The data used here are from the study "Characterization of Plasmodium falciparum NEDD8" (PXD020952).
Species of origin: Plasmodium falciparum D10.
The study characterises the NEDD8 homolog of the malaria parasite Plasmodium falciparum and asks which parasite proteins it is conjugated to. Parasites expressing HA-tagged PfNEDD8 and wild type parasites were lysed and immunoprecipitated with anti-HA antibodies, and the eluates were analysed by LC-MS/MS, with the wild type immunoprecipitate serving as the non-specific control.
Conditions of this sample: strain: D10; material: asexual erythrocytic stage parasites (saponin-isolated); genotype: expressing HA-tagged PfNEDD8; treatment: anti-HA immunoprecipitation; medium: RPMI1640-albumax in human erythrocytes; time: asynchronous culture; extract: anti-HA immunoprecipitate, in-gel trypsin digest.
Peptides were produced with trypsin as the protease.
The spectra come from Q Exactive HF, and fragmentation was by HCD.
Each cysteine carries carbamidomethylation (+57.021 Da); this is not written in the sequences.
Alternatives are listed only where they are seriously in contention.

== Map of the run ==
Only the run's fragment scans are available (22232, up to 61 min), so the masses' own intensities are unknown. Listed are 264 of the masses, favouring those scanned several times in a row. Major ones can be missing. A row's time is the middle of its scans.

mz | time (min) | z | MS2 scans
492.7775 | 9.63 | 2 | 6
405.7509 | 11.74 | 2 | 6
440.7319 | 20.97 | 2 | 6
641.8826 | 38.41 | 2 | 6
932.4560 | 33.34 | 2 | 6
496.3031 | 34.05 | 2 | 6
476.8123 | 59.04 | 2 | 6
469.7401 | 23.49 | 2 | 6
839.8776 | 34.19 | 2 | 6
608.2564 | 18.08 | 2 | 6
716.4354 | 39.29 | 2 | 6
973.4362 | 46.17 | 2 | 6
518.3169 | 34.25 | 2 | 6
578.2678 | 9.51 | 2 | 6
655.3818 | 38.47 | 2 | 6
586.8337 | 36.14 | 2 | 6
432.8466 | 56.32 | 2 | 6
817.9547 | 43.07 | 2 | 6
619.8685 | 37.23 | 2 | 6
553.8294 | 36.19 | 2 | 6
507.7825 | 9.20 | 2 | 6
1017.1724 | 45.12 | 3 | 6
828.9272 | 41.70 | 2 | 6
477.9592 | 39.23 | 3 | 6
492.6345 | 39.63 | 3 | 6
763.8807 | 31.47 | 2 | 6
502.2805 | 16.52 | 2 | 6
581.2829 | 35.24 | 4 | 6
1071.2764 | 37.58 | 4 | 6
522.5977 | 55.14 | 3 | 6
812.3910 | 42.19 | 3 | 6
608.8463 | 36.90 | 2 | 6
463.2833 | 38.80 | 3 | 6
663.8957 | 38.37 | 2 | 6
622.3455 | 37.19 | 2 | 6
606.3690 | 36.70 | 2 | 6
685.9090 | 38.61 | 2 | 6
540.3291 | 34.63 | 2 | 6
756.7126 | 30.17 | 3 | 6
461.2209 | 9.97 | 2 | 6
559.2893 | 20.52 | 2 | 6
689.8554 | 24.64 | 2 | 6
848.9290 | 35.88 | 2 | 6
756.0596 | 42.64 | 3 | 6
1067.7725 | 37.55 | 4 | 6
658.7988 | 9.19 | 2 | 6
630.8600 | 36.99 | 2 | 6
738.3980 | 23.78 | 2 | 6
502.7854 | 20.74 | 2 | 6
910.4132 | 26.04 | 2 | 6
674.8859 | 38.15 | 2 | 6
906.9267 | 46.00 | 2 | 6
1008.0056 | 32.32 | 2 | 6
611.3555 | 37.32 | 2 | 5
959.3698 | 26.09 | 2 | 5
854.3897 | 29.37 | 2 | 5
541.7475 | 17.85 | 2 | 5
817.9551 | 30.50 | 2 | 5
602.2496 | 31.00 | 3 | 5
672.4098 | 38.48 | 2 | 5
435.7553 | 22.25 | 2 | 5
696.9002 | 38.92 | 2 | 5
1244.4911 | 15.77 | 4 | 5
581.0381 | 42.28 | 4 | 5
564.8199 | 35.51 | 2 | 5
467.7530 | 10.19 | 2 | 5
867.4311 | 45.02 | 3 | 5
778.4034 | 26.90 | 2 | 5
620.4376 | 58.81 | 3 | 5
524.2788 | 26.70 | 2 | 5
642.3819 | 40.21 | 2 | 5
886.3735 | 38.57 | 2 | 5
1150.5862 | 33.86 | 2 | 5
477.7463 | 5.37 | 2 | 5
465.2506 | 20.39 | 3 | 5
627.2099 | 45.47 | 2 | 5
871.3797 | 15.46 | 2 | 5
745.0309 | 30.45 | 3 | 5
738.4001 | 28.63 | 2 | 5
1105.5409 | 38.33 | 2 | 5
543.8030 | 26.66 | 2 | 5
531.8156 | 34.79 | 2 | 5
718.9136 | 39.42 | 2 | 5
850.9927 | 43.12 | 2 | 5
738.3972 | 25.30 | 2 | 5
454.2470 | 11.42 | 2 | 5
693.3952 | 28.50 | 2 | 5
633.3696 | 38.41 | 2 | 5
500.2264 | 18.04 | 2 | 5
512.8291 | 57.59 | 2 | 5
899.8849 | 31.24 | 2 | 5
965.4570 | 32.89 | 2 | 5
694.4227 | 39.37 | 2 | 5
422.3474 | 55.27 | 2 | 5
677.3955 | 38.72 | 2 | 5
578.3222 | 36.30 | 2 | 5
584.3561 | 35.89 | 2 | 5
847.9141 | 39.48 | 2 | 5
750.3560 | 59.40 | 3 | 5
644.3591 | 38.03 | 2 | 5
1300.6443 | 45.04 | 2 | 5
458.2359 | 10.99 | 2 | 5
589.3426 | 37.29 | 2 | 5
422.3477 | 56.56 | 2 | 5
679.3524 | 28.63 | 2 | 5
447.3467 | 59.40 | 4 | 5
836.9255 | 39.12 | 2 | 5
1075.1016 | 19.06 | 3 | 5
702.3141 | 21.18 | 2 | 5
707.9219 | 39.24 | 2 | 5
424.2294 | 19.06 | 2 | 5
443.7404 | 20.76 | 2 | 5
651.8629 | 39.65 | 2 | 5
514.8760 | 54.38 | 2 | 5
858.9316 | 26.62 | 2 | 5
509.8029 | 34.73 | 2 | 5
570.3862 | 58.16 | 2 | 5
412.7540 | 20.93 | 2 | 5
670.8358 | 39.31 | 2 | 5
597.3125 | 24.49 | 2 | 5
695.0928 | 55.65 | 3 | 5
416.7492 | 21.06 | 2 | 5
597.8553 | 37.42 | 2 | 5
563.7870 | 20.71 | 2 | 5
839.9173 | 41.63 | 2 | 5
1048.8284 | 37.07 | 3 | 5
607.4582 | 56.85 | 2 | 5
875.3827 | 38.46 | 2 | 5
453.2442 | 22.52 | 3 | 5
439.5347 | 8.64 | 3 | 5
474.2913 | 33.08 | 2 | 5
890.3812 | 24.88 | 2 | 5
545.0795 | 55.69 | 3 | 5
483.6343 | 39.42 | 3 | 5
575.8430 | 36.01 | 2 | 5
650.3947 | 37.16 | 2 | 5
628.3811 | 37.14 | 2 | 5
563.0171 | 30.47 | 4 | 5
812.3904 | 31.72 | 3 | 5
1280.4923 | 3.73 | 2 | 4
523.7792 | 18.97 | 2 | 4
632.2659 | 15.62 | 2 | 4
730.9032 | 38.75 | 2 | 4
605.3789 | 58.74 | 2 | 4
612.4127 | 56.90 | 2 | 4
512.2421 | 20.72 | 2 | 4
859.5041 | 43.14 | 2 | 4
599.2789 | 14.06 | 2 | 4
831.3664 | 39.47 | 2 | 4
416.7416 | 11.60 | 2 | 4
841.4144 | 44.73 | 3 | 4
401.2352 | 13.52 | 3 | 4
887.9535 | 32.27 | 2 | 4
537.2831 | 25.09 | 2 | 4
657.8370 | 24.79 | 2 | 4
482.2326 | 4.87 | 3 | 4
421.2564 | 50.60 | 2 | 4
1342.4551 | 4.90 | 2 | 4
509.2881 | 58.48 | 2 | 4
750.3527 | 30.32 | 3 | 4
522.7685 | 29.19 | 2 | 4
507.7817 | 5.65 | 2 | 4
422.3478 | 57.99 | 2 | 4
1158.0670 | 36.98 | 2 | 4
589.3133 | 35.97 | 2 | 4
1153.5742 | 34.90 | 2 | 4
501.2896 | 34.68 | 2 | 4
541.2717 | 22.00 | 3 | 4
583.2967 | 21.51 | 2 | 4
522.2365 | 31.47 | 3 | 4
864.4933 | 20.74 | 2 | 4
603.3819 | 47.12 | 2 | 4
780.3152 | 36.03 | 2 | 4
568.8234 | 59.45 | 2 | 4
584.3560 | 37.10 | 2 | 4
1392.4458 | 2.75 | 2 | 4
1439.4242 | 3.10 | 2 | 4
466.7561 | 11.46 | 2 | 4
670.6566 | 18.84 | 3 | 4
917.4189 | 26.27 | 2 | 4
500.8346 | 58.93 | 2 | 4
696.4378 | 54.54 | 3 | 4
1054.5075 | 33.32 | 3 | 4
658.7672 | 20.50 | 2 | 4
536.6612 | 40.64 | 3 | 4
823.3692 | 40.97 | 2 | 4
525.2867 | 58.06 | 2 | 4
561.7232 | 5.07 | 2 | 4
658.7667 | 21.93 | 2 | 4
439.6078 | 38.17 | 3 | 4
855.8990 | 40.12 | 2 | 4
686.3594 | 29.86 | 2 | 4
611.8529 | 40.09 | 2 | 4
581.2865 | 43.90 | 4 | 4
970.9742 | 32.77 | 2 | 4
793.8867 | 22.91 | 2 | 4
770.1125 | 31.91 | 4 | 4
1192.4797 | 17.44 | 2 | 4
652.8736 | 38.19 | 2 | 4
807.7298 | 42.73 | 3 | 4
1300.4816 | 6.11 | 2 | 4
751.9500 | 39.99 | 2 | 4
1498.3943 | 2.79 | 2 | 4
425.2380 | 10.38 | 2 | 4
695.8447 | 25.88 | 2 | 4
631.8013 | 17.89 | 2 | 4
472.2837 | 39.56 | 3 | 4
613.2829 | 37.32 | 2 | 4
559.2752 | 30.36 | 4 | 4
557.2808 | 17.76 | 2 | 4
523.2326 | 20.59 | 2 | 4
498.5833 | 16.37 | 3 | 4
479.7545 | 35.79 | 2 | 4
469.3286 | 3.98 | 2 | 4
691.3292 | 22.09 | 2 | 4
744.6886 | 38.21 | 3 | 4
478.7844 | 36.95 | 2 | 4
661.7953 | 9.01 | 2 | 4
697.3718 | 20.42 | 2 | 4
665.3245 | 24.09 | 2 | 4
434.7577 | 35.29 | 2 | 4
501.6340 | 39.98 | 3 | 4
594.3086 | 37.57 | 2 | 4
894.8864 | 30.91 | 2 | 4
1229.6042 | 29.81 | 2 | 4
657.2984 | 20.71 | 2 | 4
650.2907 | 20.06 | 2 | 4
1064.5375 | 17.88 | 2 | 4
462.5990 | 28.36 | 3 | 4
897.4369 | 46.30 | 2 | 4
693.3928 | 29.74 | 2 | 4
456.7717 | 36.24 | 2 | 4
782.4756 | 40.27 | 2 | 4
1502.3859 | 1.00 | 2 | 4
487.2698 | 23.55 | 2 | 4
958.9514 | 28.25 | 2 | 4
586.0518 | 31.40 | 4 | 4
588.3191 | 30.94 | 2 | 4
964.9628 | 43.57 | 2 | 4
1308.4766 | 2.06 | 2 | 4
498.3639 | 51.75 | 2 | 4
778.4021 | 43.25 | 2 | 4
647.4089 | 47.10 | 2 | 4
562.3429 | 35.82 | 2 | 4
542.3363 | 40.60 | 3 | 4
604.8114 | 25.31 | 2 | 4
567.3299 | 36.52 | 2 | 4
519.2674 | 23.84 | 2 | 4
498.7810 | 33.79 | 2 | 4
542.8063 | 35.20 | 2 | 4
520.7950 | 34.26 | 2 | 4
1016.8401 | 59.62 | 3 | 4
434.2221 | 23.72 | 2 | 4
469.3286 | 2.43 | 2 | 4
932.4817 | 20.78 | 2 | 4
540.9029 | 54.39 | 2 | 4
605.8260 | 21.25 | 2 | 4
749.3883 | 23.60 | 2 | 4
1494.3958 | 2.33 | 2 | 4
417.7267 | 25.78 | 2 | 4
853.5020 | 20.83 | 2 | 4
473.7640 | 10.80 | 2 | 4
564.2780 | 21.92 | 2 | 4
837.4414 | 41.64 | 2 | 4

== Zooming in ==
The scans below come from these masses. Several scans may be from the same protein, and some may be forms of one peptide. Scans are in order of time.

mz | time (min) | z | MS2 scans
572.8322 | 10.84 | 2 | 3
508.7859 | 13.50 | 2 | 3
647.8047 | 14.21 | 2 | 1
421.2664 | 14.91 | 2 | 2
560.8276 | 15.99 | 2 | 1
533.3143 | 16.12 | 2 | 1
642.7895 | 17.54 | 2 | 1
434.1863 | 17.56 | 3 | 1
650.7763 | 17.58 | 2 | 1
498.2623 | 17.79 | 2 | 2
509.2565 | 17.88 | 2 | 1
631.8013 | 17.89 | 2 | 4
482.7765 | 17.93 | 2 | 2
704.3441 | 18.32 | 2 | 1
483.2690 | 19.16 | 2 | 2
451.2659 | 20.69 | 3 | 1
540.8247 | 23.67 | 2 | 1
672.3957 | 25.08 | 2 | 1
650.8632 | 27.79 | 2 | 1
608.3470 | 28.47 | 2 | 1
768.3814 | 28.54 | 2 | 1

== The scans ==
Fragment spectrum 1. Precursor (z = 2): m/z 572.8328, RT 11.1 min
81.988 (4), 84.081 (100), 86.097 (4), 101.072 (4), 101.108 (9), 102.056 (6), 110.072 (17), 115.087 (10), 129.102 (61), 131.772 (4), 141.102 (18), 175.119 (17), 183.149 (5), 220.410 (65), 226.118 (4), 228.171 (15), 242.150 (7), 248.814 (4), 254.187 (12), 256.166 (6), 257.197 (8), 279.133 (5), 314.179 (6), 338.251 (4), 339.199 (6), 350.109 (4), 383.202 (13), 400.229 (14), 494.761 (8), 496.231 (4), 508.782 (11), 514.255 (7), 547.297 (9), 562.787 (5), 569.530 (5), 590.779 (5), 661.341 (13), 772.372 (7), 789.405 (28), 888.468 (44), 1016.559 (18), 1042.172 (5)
Sequences that fit:
  KKVQNFPQR, probability 0.99
Protein: Ag15 protein (Ag15, Q9U935)
Marked peaks:
175.12,y1
400.23,y3
547.30,y4
661.34,y5
789.41,y6
888.47,y7
1016.56,y8
508.78,y8²⁺
257.20,b2
383.20,y3-NH3
772.37,y6-NH3
338.25,b3-H2O
101.11,a1
84.08,imm(K-NH3)
101.07,imm(Q)

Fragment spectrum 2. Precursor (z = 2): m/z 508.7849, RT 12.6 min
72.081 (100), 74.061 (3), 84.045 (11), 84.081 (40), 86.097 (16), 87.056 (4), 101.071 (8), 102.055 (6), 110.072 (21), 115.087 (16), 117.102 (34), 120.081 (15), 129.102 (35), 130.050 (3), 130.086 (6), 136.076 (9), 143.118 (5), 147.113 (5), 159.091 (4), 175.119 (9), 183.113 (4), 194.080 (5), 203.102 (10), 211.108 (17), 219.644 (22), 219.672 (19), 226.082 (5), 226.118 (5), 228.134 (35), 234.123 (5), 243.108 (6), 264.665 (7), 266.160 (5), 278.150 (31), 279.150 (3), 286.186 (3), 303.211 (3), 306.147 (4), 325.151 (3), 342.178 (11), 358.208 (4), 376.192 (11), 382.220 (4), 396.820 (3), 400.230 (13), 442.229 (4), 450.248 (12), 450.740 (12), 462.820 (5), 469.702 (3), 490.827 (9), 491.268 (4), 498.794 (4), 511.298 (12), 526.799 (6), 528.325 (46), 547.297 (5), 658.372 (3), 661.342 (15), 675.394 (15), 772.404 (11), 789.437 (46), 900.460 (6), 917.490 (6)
Sequences that fit:
  VQNFPQRK, probability 0.99
Protein: Ag15 protein (Ag15, Q9U935)
Marked peaks:
147.11,y1
303.21,y2
528.33,y4
264.67,y4²⁺
675.39,y5
789.44,y6
917.49,y7
228.13,b2
342.18,b3
129.10,y1-H2O
130.09,y1-NH3
286.19,y2-NH3
511.30,y4-NH3
658.37,y5-NH3
772.40,y6-NH3
900.46,y7-NH3
450.74,y7-NH3²⁺
211.11,b2-NH3
325.15,b3-NH3
226.12,int PQ
243.11,int QN
382.22,int PQR
72.08,imm(V)
84.05,imm(Q-NH3)
84.08,imm(K-NH3)
87.06,imm(N)
101.07,imm(Q)
120.08,imm(F)

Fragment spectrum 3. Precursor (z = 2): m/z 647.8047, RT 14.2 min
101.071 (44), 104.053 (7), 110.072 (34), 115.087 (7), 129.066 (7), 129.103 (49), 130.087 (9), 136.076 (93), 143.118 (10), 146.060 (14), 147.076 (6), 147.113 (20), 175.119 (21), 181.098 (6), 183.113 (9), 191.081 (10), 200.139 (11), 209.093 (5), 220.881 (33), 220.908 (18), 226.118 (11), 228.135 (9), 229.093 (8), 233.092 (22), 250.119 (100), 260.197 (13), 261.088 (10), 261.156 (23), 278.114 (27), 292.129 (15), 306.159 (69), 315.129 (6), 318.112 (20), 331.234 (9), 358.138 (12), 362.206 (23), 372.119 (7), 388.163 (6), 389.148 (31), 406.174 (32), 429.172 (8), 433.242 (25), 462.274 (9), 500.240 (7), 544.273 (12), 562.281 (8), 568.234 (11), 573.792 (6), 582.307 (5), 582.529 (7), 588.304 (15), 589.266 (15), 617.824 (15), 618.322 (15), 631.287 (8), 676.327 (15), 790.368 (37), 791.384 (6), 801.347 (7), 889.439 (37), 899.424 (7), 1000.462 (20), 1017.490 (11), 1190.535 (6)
Sequences that fit:
  NYQVNNEATNK, probability 0.99
Protein: Cullin-like protein, putative (PF3D7_0629800, C6KTD3)
Marked peaks:
147.11,y1
261.16,y2
362.21,y3
433.24,y4
562.28,y5
676.33,y6
790.37,y7
889.44,y8
1017.49,y9
278.11,b2
406.17,b3
129.10,y1-H2O
130.09,y1-NH3
544.27,y5-H2O
1000.46,y9-NH3
500.24,y9-H2O²⁺
261.09,b2-NH3
388.16,b3-H2O
389.15,b3-NH3
250.12,a2
200.14,int QV-CO
228.14,int QV
229.09,int NN
292.13,int YQ
315.13,int NEA
358.14,int NNE
429.17,int NNEA
101.07,imm(Q)
136.08,imm(Y)

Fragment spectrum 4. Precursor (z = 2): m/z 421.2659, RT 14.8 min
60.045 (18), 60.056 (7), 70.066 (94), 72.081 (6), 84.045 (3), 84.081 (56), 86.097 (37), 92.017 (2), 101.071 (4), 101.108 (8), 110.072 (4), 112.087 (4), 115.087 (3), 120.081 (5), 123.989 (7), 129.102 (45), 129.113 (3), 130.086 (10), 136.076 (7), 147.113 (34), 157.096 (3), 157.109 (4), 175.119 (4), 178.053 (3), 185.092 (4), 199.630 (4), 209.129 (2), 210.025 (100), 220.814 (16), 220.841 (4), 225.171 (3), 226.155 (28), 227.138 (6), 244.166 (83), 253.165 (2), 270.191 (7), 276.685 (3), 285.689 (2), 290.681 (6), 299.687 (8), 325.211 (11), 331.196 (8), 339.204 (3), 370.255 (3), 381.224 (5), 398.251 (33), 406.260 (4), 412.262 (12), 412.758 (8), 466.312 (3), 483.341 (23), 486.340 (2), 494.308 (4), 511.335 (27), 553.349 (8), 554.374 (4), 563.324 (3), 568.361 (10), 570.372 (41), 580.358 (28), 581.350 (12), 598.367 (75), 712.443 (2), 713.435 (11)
Sequences that fit:
  RLQLSPK, probability 0.98
Protein: Ag15 protein (Ag15, Q9U935)
Marked peaks:
147.11,y1
244.17,y2
331.20,y3
270.19,b2
398.25,b3
511.34,b4
598.37,b5
299.69,b5²⁺
129.10,y1-H2O
130.09,y1-NH3
226.16,y2-H2O
227.14,y2-NH3
253.17,b2-NH3
381.22,b3-NH3
494.31,b4-NH3
580.36,b5-H2O
290.68,b5-H2O²⁺
129.11,a1
370.26,a3
483.34,a4
570.37,a5
412.26,p-H2O²⁺
157.10,int SP-CO
185.09,int SP
60.05,imm(S)
70.07,imm(P)
84.05,imm(Q-NH3)
84.08,imm(K-NH3)
86.10,imm(L/I)
101.07,imm(Q)
101.11,imm(K)
112.09,imm(R-NH3)

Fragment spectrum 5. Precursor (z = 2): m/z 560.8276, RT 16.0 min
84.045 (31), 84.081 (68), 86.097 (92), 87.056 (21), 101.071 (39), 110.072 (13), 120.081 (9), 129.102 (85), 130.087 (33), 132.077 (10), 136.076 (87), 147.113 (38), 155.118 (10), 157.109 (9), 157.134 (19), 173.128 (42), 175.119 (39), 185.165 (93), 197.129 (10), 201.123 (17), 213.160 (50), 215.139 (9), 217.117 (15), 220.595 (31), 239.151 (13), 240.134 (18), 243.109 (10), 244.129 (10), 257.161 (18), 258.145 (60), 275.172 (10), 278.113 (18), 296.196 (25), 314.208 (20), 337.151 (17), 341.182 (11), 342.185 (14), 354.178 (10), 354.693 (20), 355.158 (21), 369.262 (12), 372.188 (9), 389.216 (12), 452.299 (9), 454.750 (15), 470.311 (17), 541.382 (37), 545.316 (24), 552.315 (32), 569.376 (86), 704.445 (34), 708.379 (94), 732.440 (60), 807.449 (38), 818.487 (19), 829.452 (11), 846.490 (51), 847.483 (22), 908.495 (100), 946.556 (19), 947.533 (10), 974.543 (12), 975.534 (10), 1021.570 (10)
Sequences that fit:
  VLTVYNQKR, probability 0.99
Protein: Ag15 protein (Ag15, Q9U935)
Marked peaks:
175.12,y1
545.32,y4
708.38,y5
354.69,y5²⁺
807.45,y6
908.50,y7
454.75,y7²⁺
213.16,b2
314.21,b3
157.11,y1-H2O
296.20,b3-H2O
185.17,a2
552.32,p-NH3²⁺
84.05,imm(Q-NH3)
84.08,imm(K-NH3)
86.10,imm(L/I)
87.06,imm(N)
101.07,imm(Q)
136.08,imm(Y)

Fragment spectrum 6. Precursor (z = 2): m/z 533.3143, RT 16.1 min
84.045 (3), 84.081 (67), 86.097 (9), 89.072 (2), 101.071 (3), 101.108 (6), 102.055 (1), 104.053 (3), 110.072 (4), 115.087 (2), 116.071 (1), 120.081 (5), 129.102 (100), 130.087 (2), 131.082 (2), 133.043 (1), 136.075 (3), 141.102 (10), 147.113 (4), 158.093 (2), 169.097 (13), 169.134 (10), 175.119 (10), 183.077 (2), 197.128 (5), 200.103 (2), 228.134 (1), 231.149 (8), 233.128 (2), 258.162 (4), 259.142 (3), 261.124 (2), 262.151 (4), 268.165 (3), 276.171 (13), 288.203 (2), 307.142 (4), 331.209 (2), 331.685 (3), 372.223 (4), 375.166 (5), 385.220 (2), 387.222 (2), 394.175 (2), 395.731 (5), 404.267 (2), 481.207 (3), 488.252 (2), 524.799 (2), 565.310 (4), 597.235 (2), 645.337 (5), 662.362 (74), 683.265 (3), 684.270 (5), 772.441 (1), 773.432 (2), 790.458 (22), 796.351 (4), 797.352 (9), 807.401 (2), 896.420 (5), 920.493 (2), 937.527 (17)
Sequences that fit:
  KFKPYNLR, probability 0.99
Protein: Ag15 protein (Ag15, Q9U935)
Marked peaks:
175.12,y1
288.20,y2
565.31,y4
662.36,y5
331.69,y5²⁺
790.46,y6
395.73,y6²⁺
937.53,y7
276.17,b2
404.27,b3
158.09,y1-NH3
385.22,y3-NH3
645.34,y5-NH3
773.43,y6-NH3
387.22,y6-NH3²⁺
920.49,y7-NH3
258.16,b2-H2O
259.14,b2-NH3
101.11,a1
524.80,p-NH3²⁺
375.17,int PYN
488.25,int PYNL
84.08,imm(K-NH3)
86.10,imm(L/I)
120.08,imm(F)
136.08,imm(Y)

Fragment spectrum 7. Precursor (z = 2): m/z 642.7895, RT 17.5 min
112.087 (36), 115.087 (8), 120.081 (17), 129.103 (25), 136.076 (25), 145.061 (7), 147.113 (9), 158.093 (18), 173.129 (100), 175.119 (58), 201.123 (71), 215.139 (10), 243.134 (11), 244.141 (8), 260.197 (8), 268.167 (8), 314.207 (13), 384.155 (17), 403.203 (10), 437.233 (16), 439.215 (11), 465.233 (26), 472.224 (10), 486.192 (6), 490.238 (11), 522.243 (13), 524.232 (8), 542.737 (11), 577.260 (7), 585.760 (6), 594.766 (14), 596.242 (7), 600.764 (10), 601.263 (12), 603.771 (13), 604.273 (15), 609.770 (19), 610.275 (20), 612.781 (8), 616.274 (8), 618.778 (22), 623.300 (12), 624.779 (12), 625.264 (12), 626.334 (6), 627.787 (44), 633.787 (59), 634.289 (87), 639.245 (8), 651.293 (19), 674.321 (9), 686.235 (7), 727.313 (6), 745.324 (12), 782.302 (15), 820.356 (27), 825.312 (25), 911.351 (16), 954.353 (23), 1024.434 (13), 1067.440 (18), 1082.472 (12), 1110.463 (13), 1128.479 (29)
Sequences that fit:
  SLLEGEGSSGGGGR with a sodium ion in place of a proton (+21.982 Da); the site is not settled, probability 0.90
Marked peaks:
175.12,y1
403.20,y5
490.24,y6
577.26,y7
634.29,y8
820.36,y10
486.19,y11²⁺
542.74,y12²⁺
201.12,b2
314.21,b3
465.23,b4
522.24,b5
651.29,b6
1110.46,b13
158.09,y1-NH3
472.22,y6-H2O
616.27,y8-H2O
745.32,y9-H2O
954.35,y11-NH3
1067.44,y12-NH3
173.13,a2
437.23,a4
623.30,a6
1082.47,a13
633.79,p-H2O²⁺
145.06,int GS
112.09,imm(R-NH3)

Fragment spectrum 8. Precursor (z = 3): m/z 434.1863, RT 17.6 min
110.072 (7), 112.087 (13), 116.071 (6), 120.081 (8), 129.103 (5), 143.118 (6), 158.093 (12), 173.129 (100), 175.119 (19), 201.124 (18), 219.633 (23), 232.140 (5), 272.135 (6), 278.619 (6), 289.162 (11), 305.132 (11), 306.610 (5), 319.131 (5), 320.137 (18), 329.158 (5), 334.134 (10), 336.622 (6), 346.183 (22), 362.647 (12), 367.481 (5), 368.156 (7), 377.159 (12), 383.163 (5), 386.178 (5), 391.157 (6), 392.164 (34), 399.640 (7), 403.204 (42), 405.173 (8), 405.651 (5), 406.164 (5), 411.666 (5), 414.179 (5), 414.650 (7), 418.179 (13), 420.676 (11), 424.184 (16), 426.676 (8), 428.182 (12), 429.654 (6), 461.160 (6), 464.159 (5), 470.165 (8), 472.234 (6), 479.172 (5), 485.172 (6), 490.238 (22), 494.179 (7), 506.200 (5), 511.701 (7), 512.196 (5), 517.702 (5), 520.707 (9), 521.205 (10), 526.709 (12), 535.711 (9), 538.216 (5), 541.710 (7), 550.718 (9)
Relative to scan 7, this peptide measures about 15.97 Da heavier. Recurring here: that scan's b2, y1, y5 and y6. Shifted by that mass, divided by the ion's charge: that scan's b5 to 538.22, y11²⁺ to 494.18, y12²⁺ to 550.72.
Sequences that fit:
  SLLEGEGSSGGGGR and a calcium ion in place of two protons (+37.947 Da), position not fixed by the fragments, probability 0.90
Marked peaks:
175.12,y1
232.14,y2
289.16,y3
346.18,y4
403.20,y5
490.24,y6
494.18,y11²⁺
550.72,y12²⁺
367.48,y12³⁺
405.17,y13³⁺
201.12,b2
538.22,b5
158.09,y1-NH3
272.14,y3-NH3
329.16,y4-NH3
386.18,y5-NH3
485.17,y11-H2O²⁺
541.71,y12-H2O²⁺
173.13,a2
428.18,p-H2O³⁺
112.09,imm(R-NH3)

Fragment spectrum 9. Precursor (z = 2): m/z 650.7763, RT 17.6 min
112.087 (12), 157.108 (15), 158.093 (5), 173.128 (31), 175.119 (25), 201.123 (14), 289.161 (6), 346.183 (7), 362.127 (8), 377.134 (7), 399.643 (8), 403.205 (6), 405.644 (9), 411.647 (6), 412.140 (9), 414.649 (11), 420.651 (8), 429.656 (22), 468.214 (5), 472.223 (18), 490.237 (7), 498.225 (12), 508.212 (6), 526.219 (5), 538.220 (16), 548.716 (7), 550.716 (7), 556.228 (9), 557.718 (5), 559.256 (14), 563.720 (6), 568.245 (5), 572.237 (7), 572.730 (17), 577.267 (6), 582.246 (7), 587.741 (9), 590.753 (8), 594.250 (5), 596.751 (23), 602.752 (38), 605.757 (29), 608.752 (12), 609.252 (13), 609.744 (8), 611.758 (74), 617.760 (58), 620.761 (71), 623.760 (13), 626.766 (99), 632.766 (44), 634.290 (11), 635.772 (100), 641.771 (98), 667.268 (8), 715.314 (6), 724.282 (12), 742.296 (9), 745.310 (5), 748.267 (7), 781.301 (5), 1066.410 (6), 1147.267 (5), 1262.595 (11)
The same neutral mass as scan 8, at another charge and at about the same time. Recurring here: that scan's b2, b5, y1, y3, y4, y5, y6 and y12²⁺.
Sequences that fit:
  SLLEGEGSSGGGGR and a calcium ion in place of two protons (+37.947 Da), position not fixed by the fragments, probability 0.90
Marked peaks:
175.12,y1
289.16,y3
346.18,y4
403.21,y5
490.24,y6
577.27,y7
634.29,y8
550.72,y12²⁺
201.12,b2
538.22,b5
724.28,b7
157.11,y1-H2O
158.09,y1-NH3
472.22,y6-H2O
559.26,y7-H2O
173.13,a2
641.77,p-H2O²⁺
112.09,imm(R-NH3)

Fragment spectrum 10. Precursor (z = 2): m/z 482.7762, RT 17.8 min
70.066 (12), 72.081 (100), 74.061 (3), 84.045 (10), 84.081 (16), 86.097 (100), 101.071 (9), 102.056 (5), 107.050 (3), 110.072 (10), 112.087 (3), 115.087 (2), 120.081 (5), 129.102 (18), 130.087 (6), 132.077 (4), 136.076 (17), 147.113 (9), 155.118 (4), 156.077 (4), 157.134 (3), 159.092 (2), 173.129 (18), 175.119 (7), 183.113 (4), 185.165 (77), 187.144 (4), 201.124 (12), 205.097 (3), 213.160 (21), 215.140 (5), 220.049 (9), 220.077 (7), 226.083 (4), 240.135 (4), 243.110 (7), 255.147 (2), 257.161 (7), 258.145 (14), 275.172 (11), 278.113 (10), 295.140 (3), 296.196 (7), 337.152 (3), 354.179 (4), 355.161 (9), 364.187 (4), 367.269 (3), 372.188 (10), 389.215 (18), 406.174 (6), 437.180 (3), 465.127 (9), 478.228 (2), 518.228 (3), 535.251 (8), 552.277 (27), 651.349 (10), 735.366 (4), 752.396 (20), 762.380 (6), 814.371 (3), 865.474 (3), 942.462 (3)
Relative to scan 5, the neutral mass is about 156.10 Da lighter. Shared peaks include that scan's b2. Moved by the same mass: scan 5's y4 to 389.22 (y3 here), y5 to 552.28 (y4 here), y6 to 651.35 (y5 here), y7 to 752.40 (y6 here).
Sequences that fit:
  VLTVYNQK, probability 0.99
Protein: Ag15 protein (Ag15, Q9U935)
Marked peaks:
147.11,y1
275.17,y2
389.22,y3
552.28,y4
651.35,y5
752.40,y6
865.47,y7
213.16,b2
129.10,y1-H2O
130.09,y1-NH3
257.16,y2-H2O
258.15,y2-NH3
372.19,y3-NH3
535.25,y4-NH3
735.37,y6-NH3
296.20,b3-H2O
185.17,a2
173.13,int TV-CO
183.11,int TV-H2O
187.14,int LT-CO
201.12,int TV
215.14,int LT
243.11,int NQ
278.11,int YN
364.19,int TVY
406.17,int YNQ
478.23,int TVYN
72.08,imm(V)
74.06,imm(T)
84.05,imm(Q-NH3)
84.08,imm(K-NH3)
86.10,imm(L/I)
101.07,imm(Q)
136.08,imm(Y)

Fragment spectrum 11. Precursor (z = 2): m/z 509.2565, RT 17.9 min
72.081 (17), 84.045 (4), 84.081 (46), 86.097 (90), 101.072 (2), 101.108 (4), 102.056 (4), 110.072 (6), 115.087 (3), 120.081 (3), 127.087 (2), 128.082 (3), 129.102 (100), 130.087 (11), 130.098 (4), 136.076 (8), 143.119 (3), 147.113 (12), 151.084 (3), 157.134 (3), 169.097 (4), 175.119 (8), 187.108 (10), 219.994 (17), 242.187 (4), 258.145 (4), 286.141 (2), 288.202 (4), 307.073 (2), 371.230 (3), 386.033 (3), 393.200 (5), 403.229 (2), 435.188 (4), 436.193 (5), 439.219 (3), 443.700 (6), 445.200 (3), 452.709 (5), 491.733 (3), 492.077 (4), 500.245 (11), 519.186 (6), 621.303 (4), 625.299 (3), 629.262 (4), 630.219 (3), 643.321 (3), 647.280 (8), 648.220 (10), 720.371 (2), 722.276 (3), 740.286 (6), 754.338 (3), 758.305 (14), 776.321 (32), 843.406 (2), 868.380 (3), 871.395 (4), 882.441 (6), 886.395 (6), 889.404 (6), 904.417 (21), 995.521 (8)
Sequences that fit:
  IKEWYEK, carrying a sodium ion in place of a proton (+21.982 Da) at an undetermined site, probability 0.90
Marked peaks:
147.11,y1
439.22,y3
625.30,y4
776.32,y5
904.42,y6
452.71,y6²⁺
242.19,b2
871.40,b6
129.10,y1-H2O
130.09,y1-NH3
258.15,y2-H2O
758.31,y5-H2O
843.41,a6
500.25,p-H2O²⁺
630.22,int E[Cation:Na]WYE
84.05,imm(E-H2O)
84.08,imm(K-NH3)
86.10,imm(L/I)
101.11,imm(K)
102.06,imm(E)
136.08,imm(Y)

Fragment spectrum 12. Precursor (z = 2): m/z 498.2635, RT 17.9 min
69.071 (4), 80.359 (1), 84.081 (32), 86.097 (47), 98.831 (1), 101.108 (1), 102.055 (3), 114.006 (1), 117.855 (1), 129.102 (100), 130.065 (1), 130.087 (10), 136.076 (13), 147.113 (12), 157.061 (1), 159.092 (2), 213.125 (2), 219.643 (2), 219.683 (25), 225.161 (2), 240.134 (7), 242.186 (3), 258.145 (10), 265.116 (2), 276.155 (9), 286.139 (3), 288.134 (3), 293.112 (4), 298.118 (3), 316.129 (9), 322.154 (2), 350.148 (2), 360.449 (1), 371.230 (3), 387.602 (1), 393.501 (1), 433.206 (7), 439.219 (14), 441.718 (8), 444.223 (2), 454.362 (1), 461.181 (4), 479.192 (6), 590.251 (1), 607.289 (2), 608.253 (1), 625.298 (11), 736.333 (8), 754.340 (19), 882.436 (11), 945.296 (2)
Relative to scan 11, this peptide measures about 21.99 Da lighter. Shared peaks include that scan's b2, y1, y3 and y4. Moved by the same mass, divided by the ion's charge: scan 11's y5 to 754.34, y6 to 882.44, y6²⁺ to 441.72.
Sequences that fit:
  IKEWYEK, probability 0.99
Marked peaks:
147.11,y1
276.16,y2
439.22,y3
625.30,y4
754.34,y5
882.44,y6
441.72,y6²⁺
242.19,b2
371.23,b3
129.10,y1-H2O
130.09,y1-NH3
258.15,y2-H2O
607.29,y4-H2O
736.33,y5-H2O
433.21,y6-NH3²⁺
225.16,b2-NH3
288.13,int EW-CO
293.11,int YE
298.12,int EW-H2O
316.13,int EW
322.15,int WY-CO
350.15,int WY
444.22,int KEW
461.18,int EWY-H2O
479.19,int EWY
84.08,imm(K-NH3)
86.10,imm(L/I)
101.11,imm(K)
102.06,imm(E)
136.08,imm(Y)
159.09,imm(W)

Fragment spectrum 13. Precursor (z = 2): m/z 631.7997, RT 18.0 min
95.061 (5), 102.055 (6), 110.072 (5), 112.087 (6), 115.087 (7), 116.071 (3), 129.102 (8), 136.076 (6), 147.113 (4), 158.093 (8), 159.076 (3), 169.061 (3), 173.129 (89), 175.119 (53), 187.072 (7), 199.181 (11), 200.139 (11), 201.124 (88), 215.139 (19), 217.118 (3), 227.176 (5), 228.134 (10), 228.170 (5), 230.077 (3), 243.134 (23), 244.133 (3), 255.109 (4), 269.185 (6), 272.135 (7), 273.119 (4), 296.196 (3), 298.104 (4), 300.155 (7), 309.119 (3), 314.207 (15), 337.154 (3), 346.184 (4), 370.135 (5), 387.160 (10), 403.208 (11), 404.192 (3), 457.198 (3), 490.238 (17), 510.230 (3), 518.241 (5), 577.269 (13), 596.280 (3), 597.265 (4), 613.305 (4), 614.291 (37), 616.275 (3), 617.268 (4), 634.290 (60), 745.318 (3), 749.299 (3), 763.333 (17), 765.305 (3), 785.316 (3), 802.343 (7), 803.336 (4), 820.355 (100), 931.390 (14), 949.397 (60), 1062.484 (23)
Compared with scan 7, this peptide measures about 21.98 Da lighter. The peaks in common include that scan's b2, b3, y1, y5, y6, y7, y8 and y10.
Sequences that fit:
  SLLEGEGSSGGGGR, probability 0.99
Marked peaks:
175.12,y1
346.18,y4
403.21,y5
490.24,y6
577.27,y7
634.29,y8
763.33,y9
820.36,y10
949.40,y11
1062.48,y12
201.12,b2
314.21,b3
158.09,y1-NH3
272.14,y3-NH3
616.28,y8-H2O
617.27,y8-NH3
745.32,y9-H2O
802.34,y10-H2O
803.34,y10-NH3
931.39,y11-H2O
296.20,b3-H2O
173.13,a2
159.08,int EG-CO
169.06,int EG-H2O
187.07,int EG
199.18,int LL-CO
215.14,int LE-CO
227.18,int LL
243.13,int LE
300.16,int LEG
102.06,imm(E)
112.09,imm(R-NH3)

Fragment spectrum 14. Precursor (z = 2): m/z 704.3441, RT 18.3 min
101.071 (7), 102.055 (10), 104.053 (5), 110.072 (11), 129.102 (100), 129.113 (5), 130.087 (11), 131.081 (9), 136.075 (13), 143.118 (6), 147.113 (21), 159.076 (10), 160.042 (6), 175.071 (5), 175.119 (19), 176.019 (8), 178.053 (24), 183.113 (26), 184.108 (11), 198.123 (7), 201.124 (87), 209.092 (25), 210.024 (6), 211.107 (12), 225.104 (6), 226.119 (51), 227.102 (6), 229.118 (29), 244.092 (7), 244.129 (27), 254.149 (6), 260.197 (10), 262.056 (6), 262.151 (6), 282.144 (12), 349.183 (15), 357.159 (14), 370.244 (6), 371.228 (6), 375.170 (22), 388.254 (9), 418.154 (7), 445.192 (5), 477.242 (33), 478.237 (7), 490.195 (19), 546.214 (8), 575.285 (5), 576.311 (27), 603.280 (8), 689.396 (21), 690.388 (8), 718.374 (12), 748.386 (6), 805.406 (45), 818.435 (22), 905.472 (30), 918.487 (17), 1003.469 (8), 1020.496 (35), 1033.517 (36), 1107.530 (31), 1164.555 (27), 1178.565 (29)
Sequences that fit:
  DKMDISSNEQIK, probability 0.99
Protein: Cullin-like protein, putative (PF3D7_0629800, C6KTD3)
Marked peaks:
147.11,y1
260.20,y2
388.25,y3
718.37,y6
805.41,y7
918.49,y8
1033.52,y9
1164.56,y10
244.13,b2
375.17,b3
490.20,b4
603.28,b5
129.10,y1-H2O
130.09,y1-NH3
370.24,y3-H2O
371.23,y3-NH3
226.12,b2-H2O
227.10,b2-NH3
357.16,b3-H2O
575.29,a5
418.15,int SSNE
101.07,imm(Q)
102.06,imm(E)
104.05,imm(M)

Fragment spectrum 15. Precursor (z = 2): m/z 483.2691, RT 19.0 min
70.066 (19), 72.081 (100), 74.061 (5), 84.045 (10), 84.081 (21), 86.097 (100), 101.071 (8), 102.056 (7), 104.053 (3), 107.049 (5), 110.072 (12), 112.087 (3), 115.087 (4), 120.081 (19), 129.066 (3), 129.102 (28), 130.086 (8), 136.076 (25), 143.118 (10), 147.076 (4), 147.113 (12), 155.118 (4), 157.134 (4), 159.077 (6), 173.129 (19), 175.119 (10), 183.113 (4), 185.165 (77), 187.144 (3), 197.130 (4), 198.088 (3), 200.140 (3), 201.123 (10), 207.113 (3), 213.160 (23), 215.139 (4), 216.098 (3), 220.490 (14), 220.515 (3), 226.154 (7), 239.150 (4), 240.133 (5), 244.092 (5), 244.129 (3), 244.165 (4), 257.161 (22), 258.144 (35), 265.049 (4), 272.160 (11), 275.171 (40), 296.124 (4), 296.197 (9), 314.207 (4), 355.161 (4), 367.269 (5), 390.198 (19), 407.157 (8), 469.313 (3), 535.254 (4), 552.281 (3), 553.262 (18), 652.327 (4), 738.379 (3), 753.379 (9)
Relative to scan 10, the neutral mass is about 0.99 Da heavier. Recurring here: scan 10's b2, y1 and y2. Shifted by that mass: that scan's y3 to 390.20, y4 to 553.26, y5 to 652.33, y6 to 753.38.
Sequences that fit:
  VLTVYN[Deamidated]QK, probability 0.99
Protein: Ag15 protein (Ag15, Q9U935)
Marked peaks:
147.11,y1
275.17,y2
390.20,y3
553.26,y4
652.33,y5
753.38,y6
213.16,b2
314.21,b3
129.10,y1-H2O
130.09,y1-NH3
257.16,y2-H2O
258.14,y2-NH3
535.25,y4-H2O
296.20,b3-H2O
185.17,a2
173.13,int TV-CO
183.11,int TV-H2O
187.14,int LT-CO
197.13,int LT-H2O
201.12,int TV
215.14,int LT
216.10,int N[Deamidated]Q-CO
244.09,int N[Deamidated]Q
407.16,int YN[Deamidated]Q
72.08,imm(V)
74.06,imm(T)
84.05,imm(Q-NH3)
84.08,imm(K-NH3)
86.10,imm(L/I)
101.07,imm(Q)
136.08,imm(Y)

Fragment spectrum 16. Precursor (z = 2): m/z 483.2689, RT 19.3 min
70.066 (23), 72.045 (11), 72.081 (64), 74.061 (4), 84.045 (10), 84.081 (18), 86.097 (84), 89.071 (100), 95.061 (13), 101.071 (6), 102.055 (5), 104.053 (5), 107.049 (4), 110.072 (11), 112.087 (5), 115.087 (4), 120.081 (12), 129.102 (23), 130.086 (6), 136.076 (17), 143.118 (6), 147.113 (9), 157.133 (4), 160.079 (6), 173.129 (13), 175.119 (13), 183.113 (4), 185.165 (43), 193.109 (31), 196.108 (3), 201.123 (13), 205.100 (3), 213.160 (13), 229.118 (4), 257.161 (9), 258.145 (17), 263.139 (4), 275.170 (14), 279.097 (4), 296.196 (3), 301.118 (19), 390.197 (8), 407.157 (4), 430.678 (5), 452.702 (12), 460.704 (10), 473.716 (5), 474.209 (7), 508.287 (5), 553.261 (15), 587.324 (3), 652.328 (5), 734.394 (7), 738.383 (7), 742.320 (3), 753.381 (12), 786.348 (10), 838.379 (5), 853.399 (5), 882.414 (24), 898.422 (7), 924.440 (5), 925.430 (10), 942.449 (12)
Same precursor as scan 15 and at about the same time. Shared peaks include that scan's b2, y1, y2, y3, y4, y5 and y6.
Sequences that fit:
  VLTVYN[Deamidated]QK, probability 0.99
Protein: Ag15 protein (Ag15, Q9U935)
Marked peaks:
147.11,y1
275.17,y2
390.20,y3
553.26,y4
652.33,y5
753.38,y6
213.16,b2
129.10,y1-H2O
130.09,y1-NH3
257.16,y2-H2O
258.15,y2-NH3
296.20,b3-H2O
185.17,a2
407.16,int YN[Deamidated]Q
72.08,imm(V)
74.06,imm(T)
84.05,imm(Q-NH3)
84.08,imm(K-NH3)
86.10,imm(L/I)
101.07,imm(Q)
136.08,imm(Y)

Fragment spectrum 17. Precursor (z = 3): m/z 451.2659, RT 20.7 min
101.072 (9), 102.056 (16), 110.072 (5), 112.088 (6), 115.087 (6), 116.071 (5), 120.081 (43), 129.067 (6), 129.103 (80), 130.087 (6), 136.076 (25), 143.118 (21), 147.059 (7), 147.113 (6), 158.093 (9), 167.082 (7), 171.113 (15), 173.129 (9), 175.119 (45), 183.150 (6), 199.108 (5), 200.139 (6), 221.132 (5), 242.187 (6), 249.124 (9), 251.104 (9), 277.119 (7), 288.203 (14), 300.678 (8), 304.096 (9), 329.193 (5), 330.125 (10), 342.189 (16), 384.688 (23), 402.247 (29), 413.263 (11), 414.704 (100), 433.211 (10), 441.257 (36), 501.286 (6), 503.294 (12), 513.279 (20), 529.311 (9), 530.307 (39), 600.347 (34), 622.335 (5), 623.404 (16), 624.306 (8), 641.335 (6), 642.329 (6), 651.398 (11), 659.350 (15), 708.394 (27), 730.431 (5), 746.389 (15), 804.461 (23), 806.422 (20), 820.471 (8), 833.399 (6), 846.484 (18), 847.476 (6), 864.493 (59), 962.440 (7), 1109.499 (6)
Sequences that fit:
  RNAVPITPTLNR, probability 0.98
Protein: Alpha-S2-casein (CSN1S2, P02663, Bos taurus), a common contaminant
Marked peaks:
175.12,y1
402.25,y3
503.29,y4
600.35,y5
300.68,y5²⁺
342.19,b3
441.26,b4
221.13,b4²⁺
651.40,b6
158.09,y1-NH3
413.26,a4
623.40,a6
112.09,imm(R-NH3)

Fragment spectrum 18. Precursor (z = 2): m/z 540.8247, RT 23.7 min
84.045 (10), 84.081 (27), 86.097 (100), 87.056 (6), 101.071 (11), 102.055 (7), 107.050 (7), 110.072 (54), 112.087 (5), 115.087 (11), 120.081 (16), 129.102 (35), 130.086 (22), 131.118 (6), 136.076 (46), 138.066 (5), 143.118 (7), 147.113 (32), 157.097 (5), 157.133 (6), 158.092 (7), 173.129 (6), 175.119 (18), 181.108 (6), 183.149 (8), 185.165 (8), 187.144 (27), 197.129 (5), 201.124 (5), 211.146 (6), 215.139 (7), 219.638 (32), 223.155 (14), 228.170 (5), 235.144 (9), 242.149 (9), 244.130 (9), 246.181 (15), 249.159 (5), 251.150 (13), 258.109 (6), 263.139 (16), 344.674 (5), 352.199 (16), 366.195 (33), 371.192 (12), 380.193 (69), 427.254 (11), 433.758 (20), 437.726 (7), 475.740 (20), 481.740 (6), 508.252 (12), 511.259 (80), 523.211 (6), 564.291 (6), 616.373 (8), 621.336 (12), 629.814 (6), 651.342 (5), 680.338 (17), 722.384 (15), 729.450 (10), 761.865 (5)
Sequences that fit:
  TLHIDAAIVK, probability 0.99
Protein: Cullin-like protein, putative (PF3D7_0629800, C6KTD3)
Marked peaks:
147.11,y1
246.18,y2
616.37,y6
729.45,y7
433.76,y8²⁺
215.14,b2
352.20,b3
651.34,b6
722.38,b7
129.10,y1-H2O
130.09,y1-NH3
228.17,y2-H2O
197.13,b2-H2O
187.14,a2
258.11,int DAA
371.19,int IDAA
84.08,imm(K-NH3)
86.10,imm(L/I)
110.07,imm(H)

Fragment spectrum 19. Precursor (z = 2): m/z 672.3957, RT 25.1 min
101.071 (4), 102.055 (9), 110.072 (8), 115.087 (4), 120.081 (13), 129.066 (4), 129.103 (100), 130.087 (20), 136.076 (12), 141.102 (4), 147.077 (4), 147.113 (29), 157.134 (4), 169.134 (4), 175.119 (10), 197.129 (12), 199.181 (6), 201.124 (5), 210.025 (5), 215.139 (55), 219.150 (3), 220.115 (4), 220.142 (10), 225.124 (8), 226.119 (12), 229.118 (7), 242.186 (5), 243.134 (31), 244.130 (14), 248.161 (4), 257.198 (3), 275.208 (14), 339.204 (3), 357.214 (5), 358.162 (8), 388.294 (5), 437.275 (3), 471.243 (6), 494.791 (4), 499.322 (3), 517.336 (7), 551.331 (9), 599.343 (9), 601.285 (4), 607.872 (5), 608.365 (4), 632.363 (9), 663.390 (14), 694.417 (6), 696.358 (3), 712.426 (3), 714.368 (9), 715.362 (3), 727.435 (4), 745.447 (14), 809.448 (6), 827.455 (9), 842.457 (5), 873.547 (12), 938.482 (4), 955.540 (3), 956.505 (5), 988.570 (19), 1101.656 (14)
Sequences that fit:
  ELLDKLDELKK, probability 0.99
Protein: Ag15 protein (Ag15, Q9U935)
Marked peaks:
147.11,y1
275.21,y2
388.29,y3
517.34,y4
632.36,y5
745.45,y6
873.55,y7
437.28,y7²⁺
988.57,y8
494.79,y8²⁺
1101.66,y9
551.33,y9²⁺
607.87,y10²⁺
243.13,b2
471.24,b4
599.34,b5
712.43,b6
827.46,b7
956.51,b8
129.10,y1-H2O
130.09,y1-NH3
257.20,y2-H2O
499.32,y4-H2O
727.44,y6-H2O
225.12,b2-H2O
694.42,b6-H2O
809.45,b7-H2O
938.48,b8-H2O
102.06,a1
215.14,a2
663.39,p-H2O²⁺
201.12,int LD-CO
229.12,int LD
242.19,int KL
244.13,int DK
357.21,int LDK
358.16,int LDE

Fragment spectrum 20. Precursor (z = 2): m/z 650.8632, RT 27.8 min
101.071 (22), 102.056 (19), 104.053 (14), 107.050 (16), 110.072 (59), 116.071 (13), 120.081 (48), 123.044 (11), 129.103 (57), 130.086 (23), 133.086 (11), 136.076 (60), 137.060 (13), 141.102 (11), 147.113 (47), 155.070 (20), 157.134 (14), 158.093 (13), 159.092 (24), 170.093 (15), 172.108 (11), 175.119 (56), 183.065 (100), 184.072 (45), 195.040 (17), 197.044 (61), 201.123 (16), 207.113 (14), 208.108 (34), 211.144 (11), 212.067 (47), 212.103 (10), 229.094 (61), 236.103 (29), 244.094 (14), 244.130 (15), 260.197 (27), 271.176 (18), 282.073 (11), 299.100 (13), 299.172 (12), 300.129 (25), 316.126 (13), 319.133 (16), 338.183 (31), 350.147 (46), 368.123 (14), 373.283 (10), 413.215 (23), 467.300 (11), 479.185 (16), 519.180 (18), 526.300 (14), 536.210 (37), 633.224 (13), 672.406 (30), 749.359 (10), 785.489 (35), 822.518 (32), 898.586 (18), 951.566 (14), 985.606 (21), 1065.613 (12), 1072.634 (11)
Sequences that fit:
  NNSSLLNNAIIK, probability 0.99
Protein: Cullin-like protein, putative (PF3D7_0629800, C6KTD3)
Marked peaks:
147.11,y1
260.20,y2
373.28,y3
672.41,y6
785.49,y7
985.61,y9
1072.63,y10
229.09,b2
316.13,b3
129.10,y1-H2O
130.09,y1-NH3
212.07,b2-NH3
299.10,b3-NH3
299.17,int NAI
300.13,int NNA
413.22,int LNNA

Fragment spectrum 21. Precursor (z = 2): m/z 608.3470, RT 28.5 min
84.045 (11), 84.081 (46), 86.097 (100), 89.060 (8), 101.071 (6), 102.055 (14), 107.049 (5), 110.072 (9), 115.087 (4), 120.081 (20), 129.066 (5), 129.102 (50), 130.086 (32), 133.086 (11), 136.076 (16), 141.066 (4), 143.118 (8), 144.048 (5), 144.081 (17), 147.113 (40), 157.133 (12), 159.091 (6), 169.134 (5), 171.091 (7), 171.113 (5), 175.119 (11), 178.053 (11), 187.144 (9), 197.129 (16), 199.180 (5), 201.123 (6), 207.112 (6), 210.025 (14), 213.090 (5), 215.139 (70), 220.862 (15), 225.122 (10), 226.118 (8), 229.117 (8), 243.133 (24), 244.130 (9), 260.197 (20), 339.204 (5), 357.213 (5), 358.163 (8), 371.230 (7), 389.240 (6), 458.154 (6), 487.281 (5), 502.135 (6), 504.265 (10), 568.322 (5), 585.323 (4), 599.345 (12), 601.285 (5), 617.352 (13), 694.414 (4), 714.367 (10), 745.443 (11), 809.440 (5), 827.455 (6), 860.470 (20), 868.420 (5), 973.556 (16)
Relative to scan 19, the neutral mass is about 128.10 Da lighter. Shared peaks include scan 19's b2, b5, b7 and y1. Shifted by that mass: scan 19's y3 to 260.20 (y2 here), y4 to 389.24 (y3 here), y5 to 504.27 (y4 here), y6 to 617.35 (y5 here), y7 to 745.44 (y6 here).
Sequences that fit:
  ELLDKLDELK, probability 0.99
Protein: Ag15 protein (Ag15, Q9U935)
Marked peaks:
147.11,y1
260.20,y2
389.24,y3
504.27,y4
617.35,y5
745.44,y6
860.47,y7
973.56,y8
487.28,y8²⁺
243.13,b2
599.35,b5
827.46,b7
129.10,y1-H2O
130.09,y1-NH3
371.23,y3-H2O
225.12,b2-H2O
694.41,b6-H2O
809.44,b7-H2O
102.06,a1
215.14,a2
201.12,int LD-CO
229.12,int LD
244.13,int DK
357.21,int LDK
358.16,int LDE
84.05,imm(E-H2O)
84.08,imm(K-NH3)
86.10,imm(L/I)

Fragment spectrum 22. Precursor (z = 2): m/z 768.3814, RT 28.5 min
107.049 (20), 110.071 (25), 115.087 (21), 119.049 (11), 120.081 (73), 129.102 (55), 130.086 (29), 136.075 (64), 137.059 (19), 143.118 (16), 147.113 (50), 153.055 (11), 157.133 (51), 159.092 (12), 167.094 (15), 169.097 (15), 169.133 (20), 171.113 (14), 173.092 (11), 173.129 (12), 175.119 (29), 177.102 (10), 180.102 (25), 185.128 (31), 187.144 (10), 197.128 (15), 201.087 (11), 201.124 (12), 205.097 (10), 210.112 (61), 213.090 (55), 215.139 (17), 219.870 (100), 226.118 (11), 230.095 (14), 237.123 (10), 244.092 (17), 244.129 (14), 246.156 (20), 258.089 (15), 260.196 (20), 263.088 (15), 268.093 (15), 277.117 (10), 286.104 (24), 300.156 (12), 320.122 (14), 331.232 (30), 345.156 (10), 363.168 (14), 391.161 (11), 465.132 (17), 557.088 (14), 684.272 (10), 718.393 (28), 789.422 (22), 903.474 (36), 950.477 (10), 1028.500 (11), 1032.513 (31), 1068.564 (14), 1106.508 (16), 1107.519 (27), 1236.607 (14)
Sequences that fit:
  IADGFENACNIALK, probability 0.99
Protein: T-complex protein 1 subunit epsilon (PF3D7_0320300, O97282)
Marked peaks:
147.11,y1
260.20,y2
331.23,y3
718.39,y6
789.42,y7
903.47,y8
1032.51,y9
1236.61,y11
185.13,b2
300.16,b3
129.10,y1-H2O
130.09,y1-NH3
157.13,a2
244.09,int ADG
320.12,int DGF
391.16,int FEN
120.08,imm(F)

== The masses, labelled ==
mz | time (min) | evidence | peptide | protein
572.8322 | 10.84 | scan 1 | KKVQNFPQR | Ag15
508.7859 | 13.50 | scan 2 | VQNFPQRK | Ag15
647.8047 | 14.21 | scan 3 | NYQVNNEATNK | Cullin-like protein, putative (C6KTD3)
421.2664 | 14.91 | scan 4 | RLQLSPK | Ag15
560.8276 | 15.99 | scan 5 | VLTVYNQKR | Ag15
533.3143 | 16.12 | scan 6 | KFKPYNLR | Ag15
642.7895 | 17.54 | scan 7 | SLLEGEGSSGGGGR with a sodium ion in place of a proton (+21.982 Da); the site is not settled | -
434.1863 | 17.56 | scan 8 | SLLEGEGSSGGGGR + a calcium ion in place of two protons (+37.947 Da) (site open) | -
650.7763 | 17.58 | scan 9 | SLLEGEGSSGGGGR and a calcium ion in place of two protons (+37.947 Da), position not fixed by the fragments | -
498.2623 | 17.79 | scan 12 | IKEWYEK | -
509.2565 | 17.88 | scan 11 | IKEWYEK + a sodium ion in place of a proton (+21.982 Da) (site open) | -
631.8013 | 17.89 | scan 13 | SLLEGEGSSGGGGR | -
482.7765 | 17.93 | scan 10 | VLTVYNQK | Ag15
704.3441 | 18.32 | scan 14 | DKMDISSNEQIK | Cullin-like protein, putative (C6KTD3)
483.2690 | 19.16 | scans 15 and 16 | VLTVYN[Deamidated]QK | Ag15
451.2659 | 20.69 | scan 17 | RNAVPITPTLNR | CSN1S2 of Bos taurus, a contaminant
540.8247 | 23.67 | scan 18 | TLHIDAAIVK | Cullin-like protein, putative (C6KTD3)
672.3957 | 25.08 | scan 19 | ELLDKLDELKK | Ag15
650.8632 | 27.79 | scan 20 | NNSSLLNNAIIK | Cullin-like protein, putative (C6KTD3)
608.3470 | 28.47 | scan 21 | ELLDKLDELK | Ag15
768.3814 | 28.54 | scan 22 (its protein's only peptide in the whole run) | IADGFENACNIALK | T-complex protein 1 subunit epsilon (O97282) (rests on one peptide)

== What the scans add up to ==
- Scans 1, 2, 4, 5, 6, 10, 15, 16, 19 and 21: 8 peptides of Ag15 protein (Ag15, Q9U935). These scans cover residues 16-26, 56-64, 76-83, 91-97 and 108-117 of its 124 residues.
- Scans 3, 14, 18 and 20: 4 peptides of Cullin-like protein, putative (PF3D7_0629800, C6KTD3). These scans cover residues 227-237, 472-483, 1067-1076 and 1095-1106 of its 1129 residues.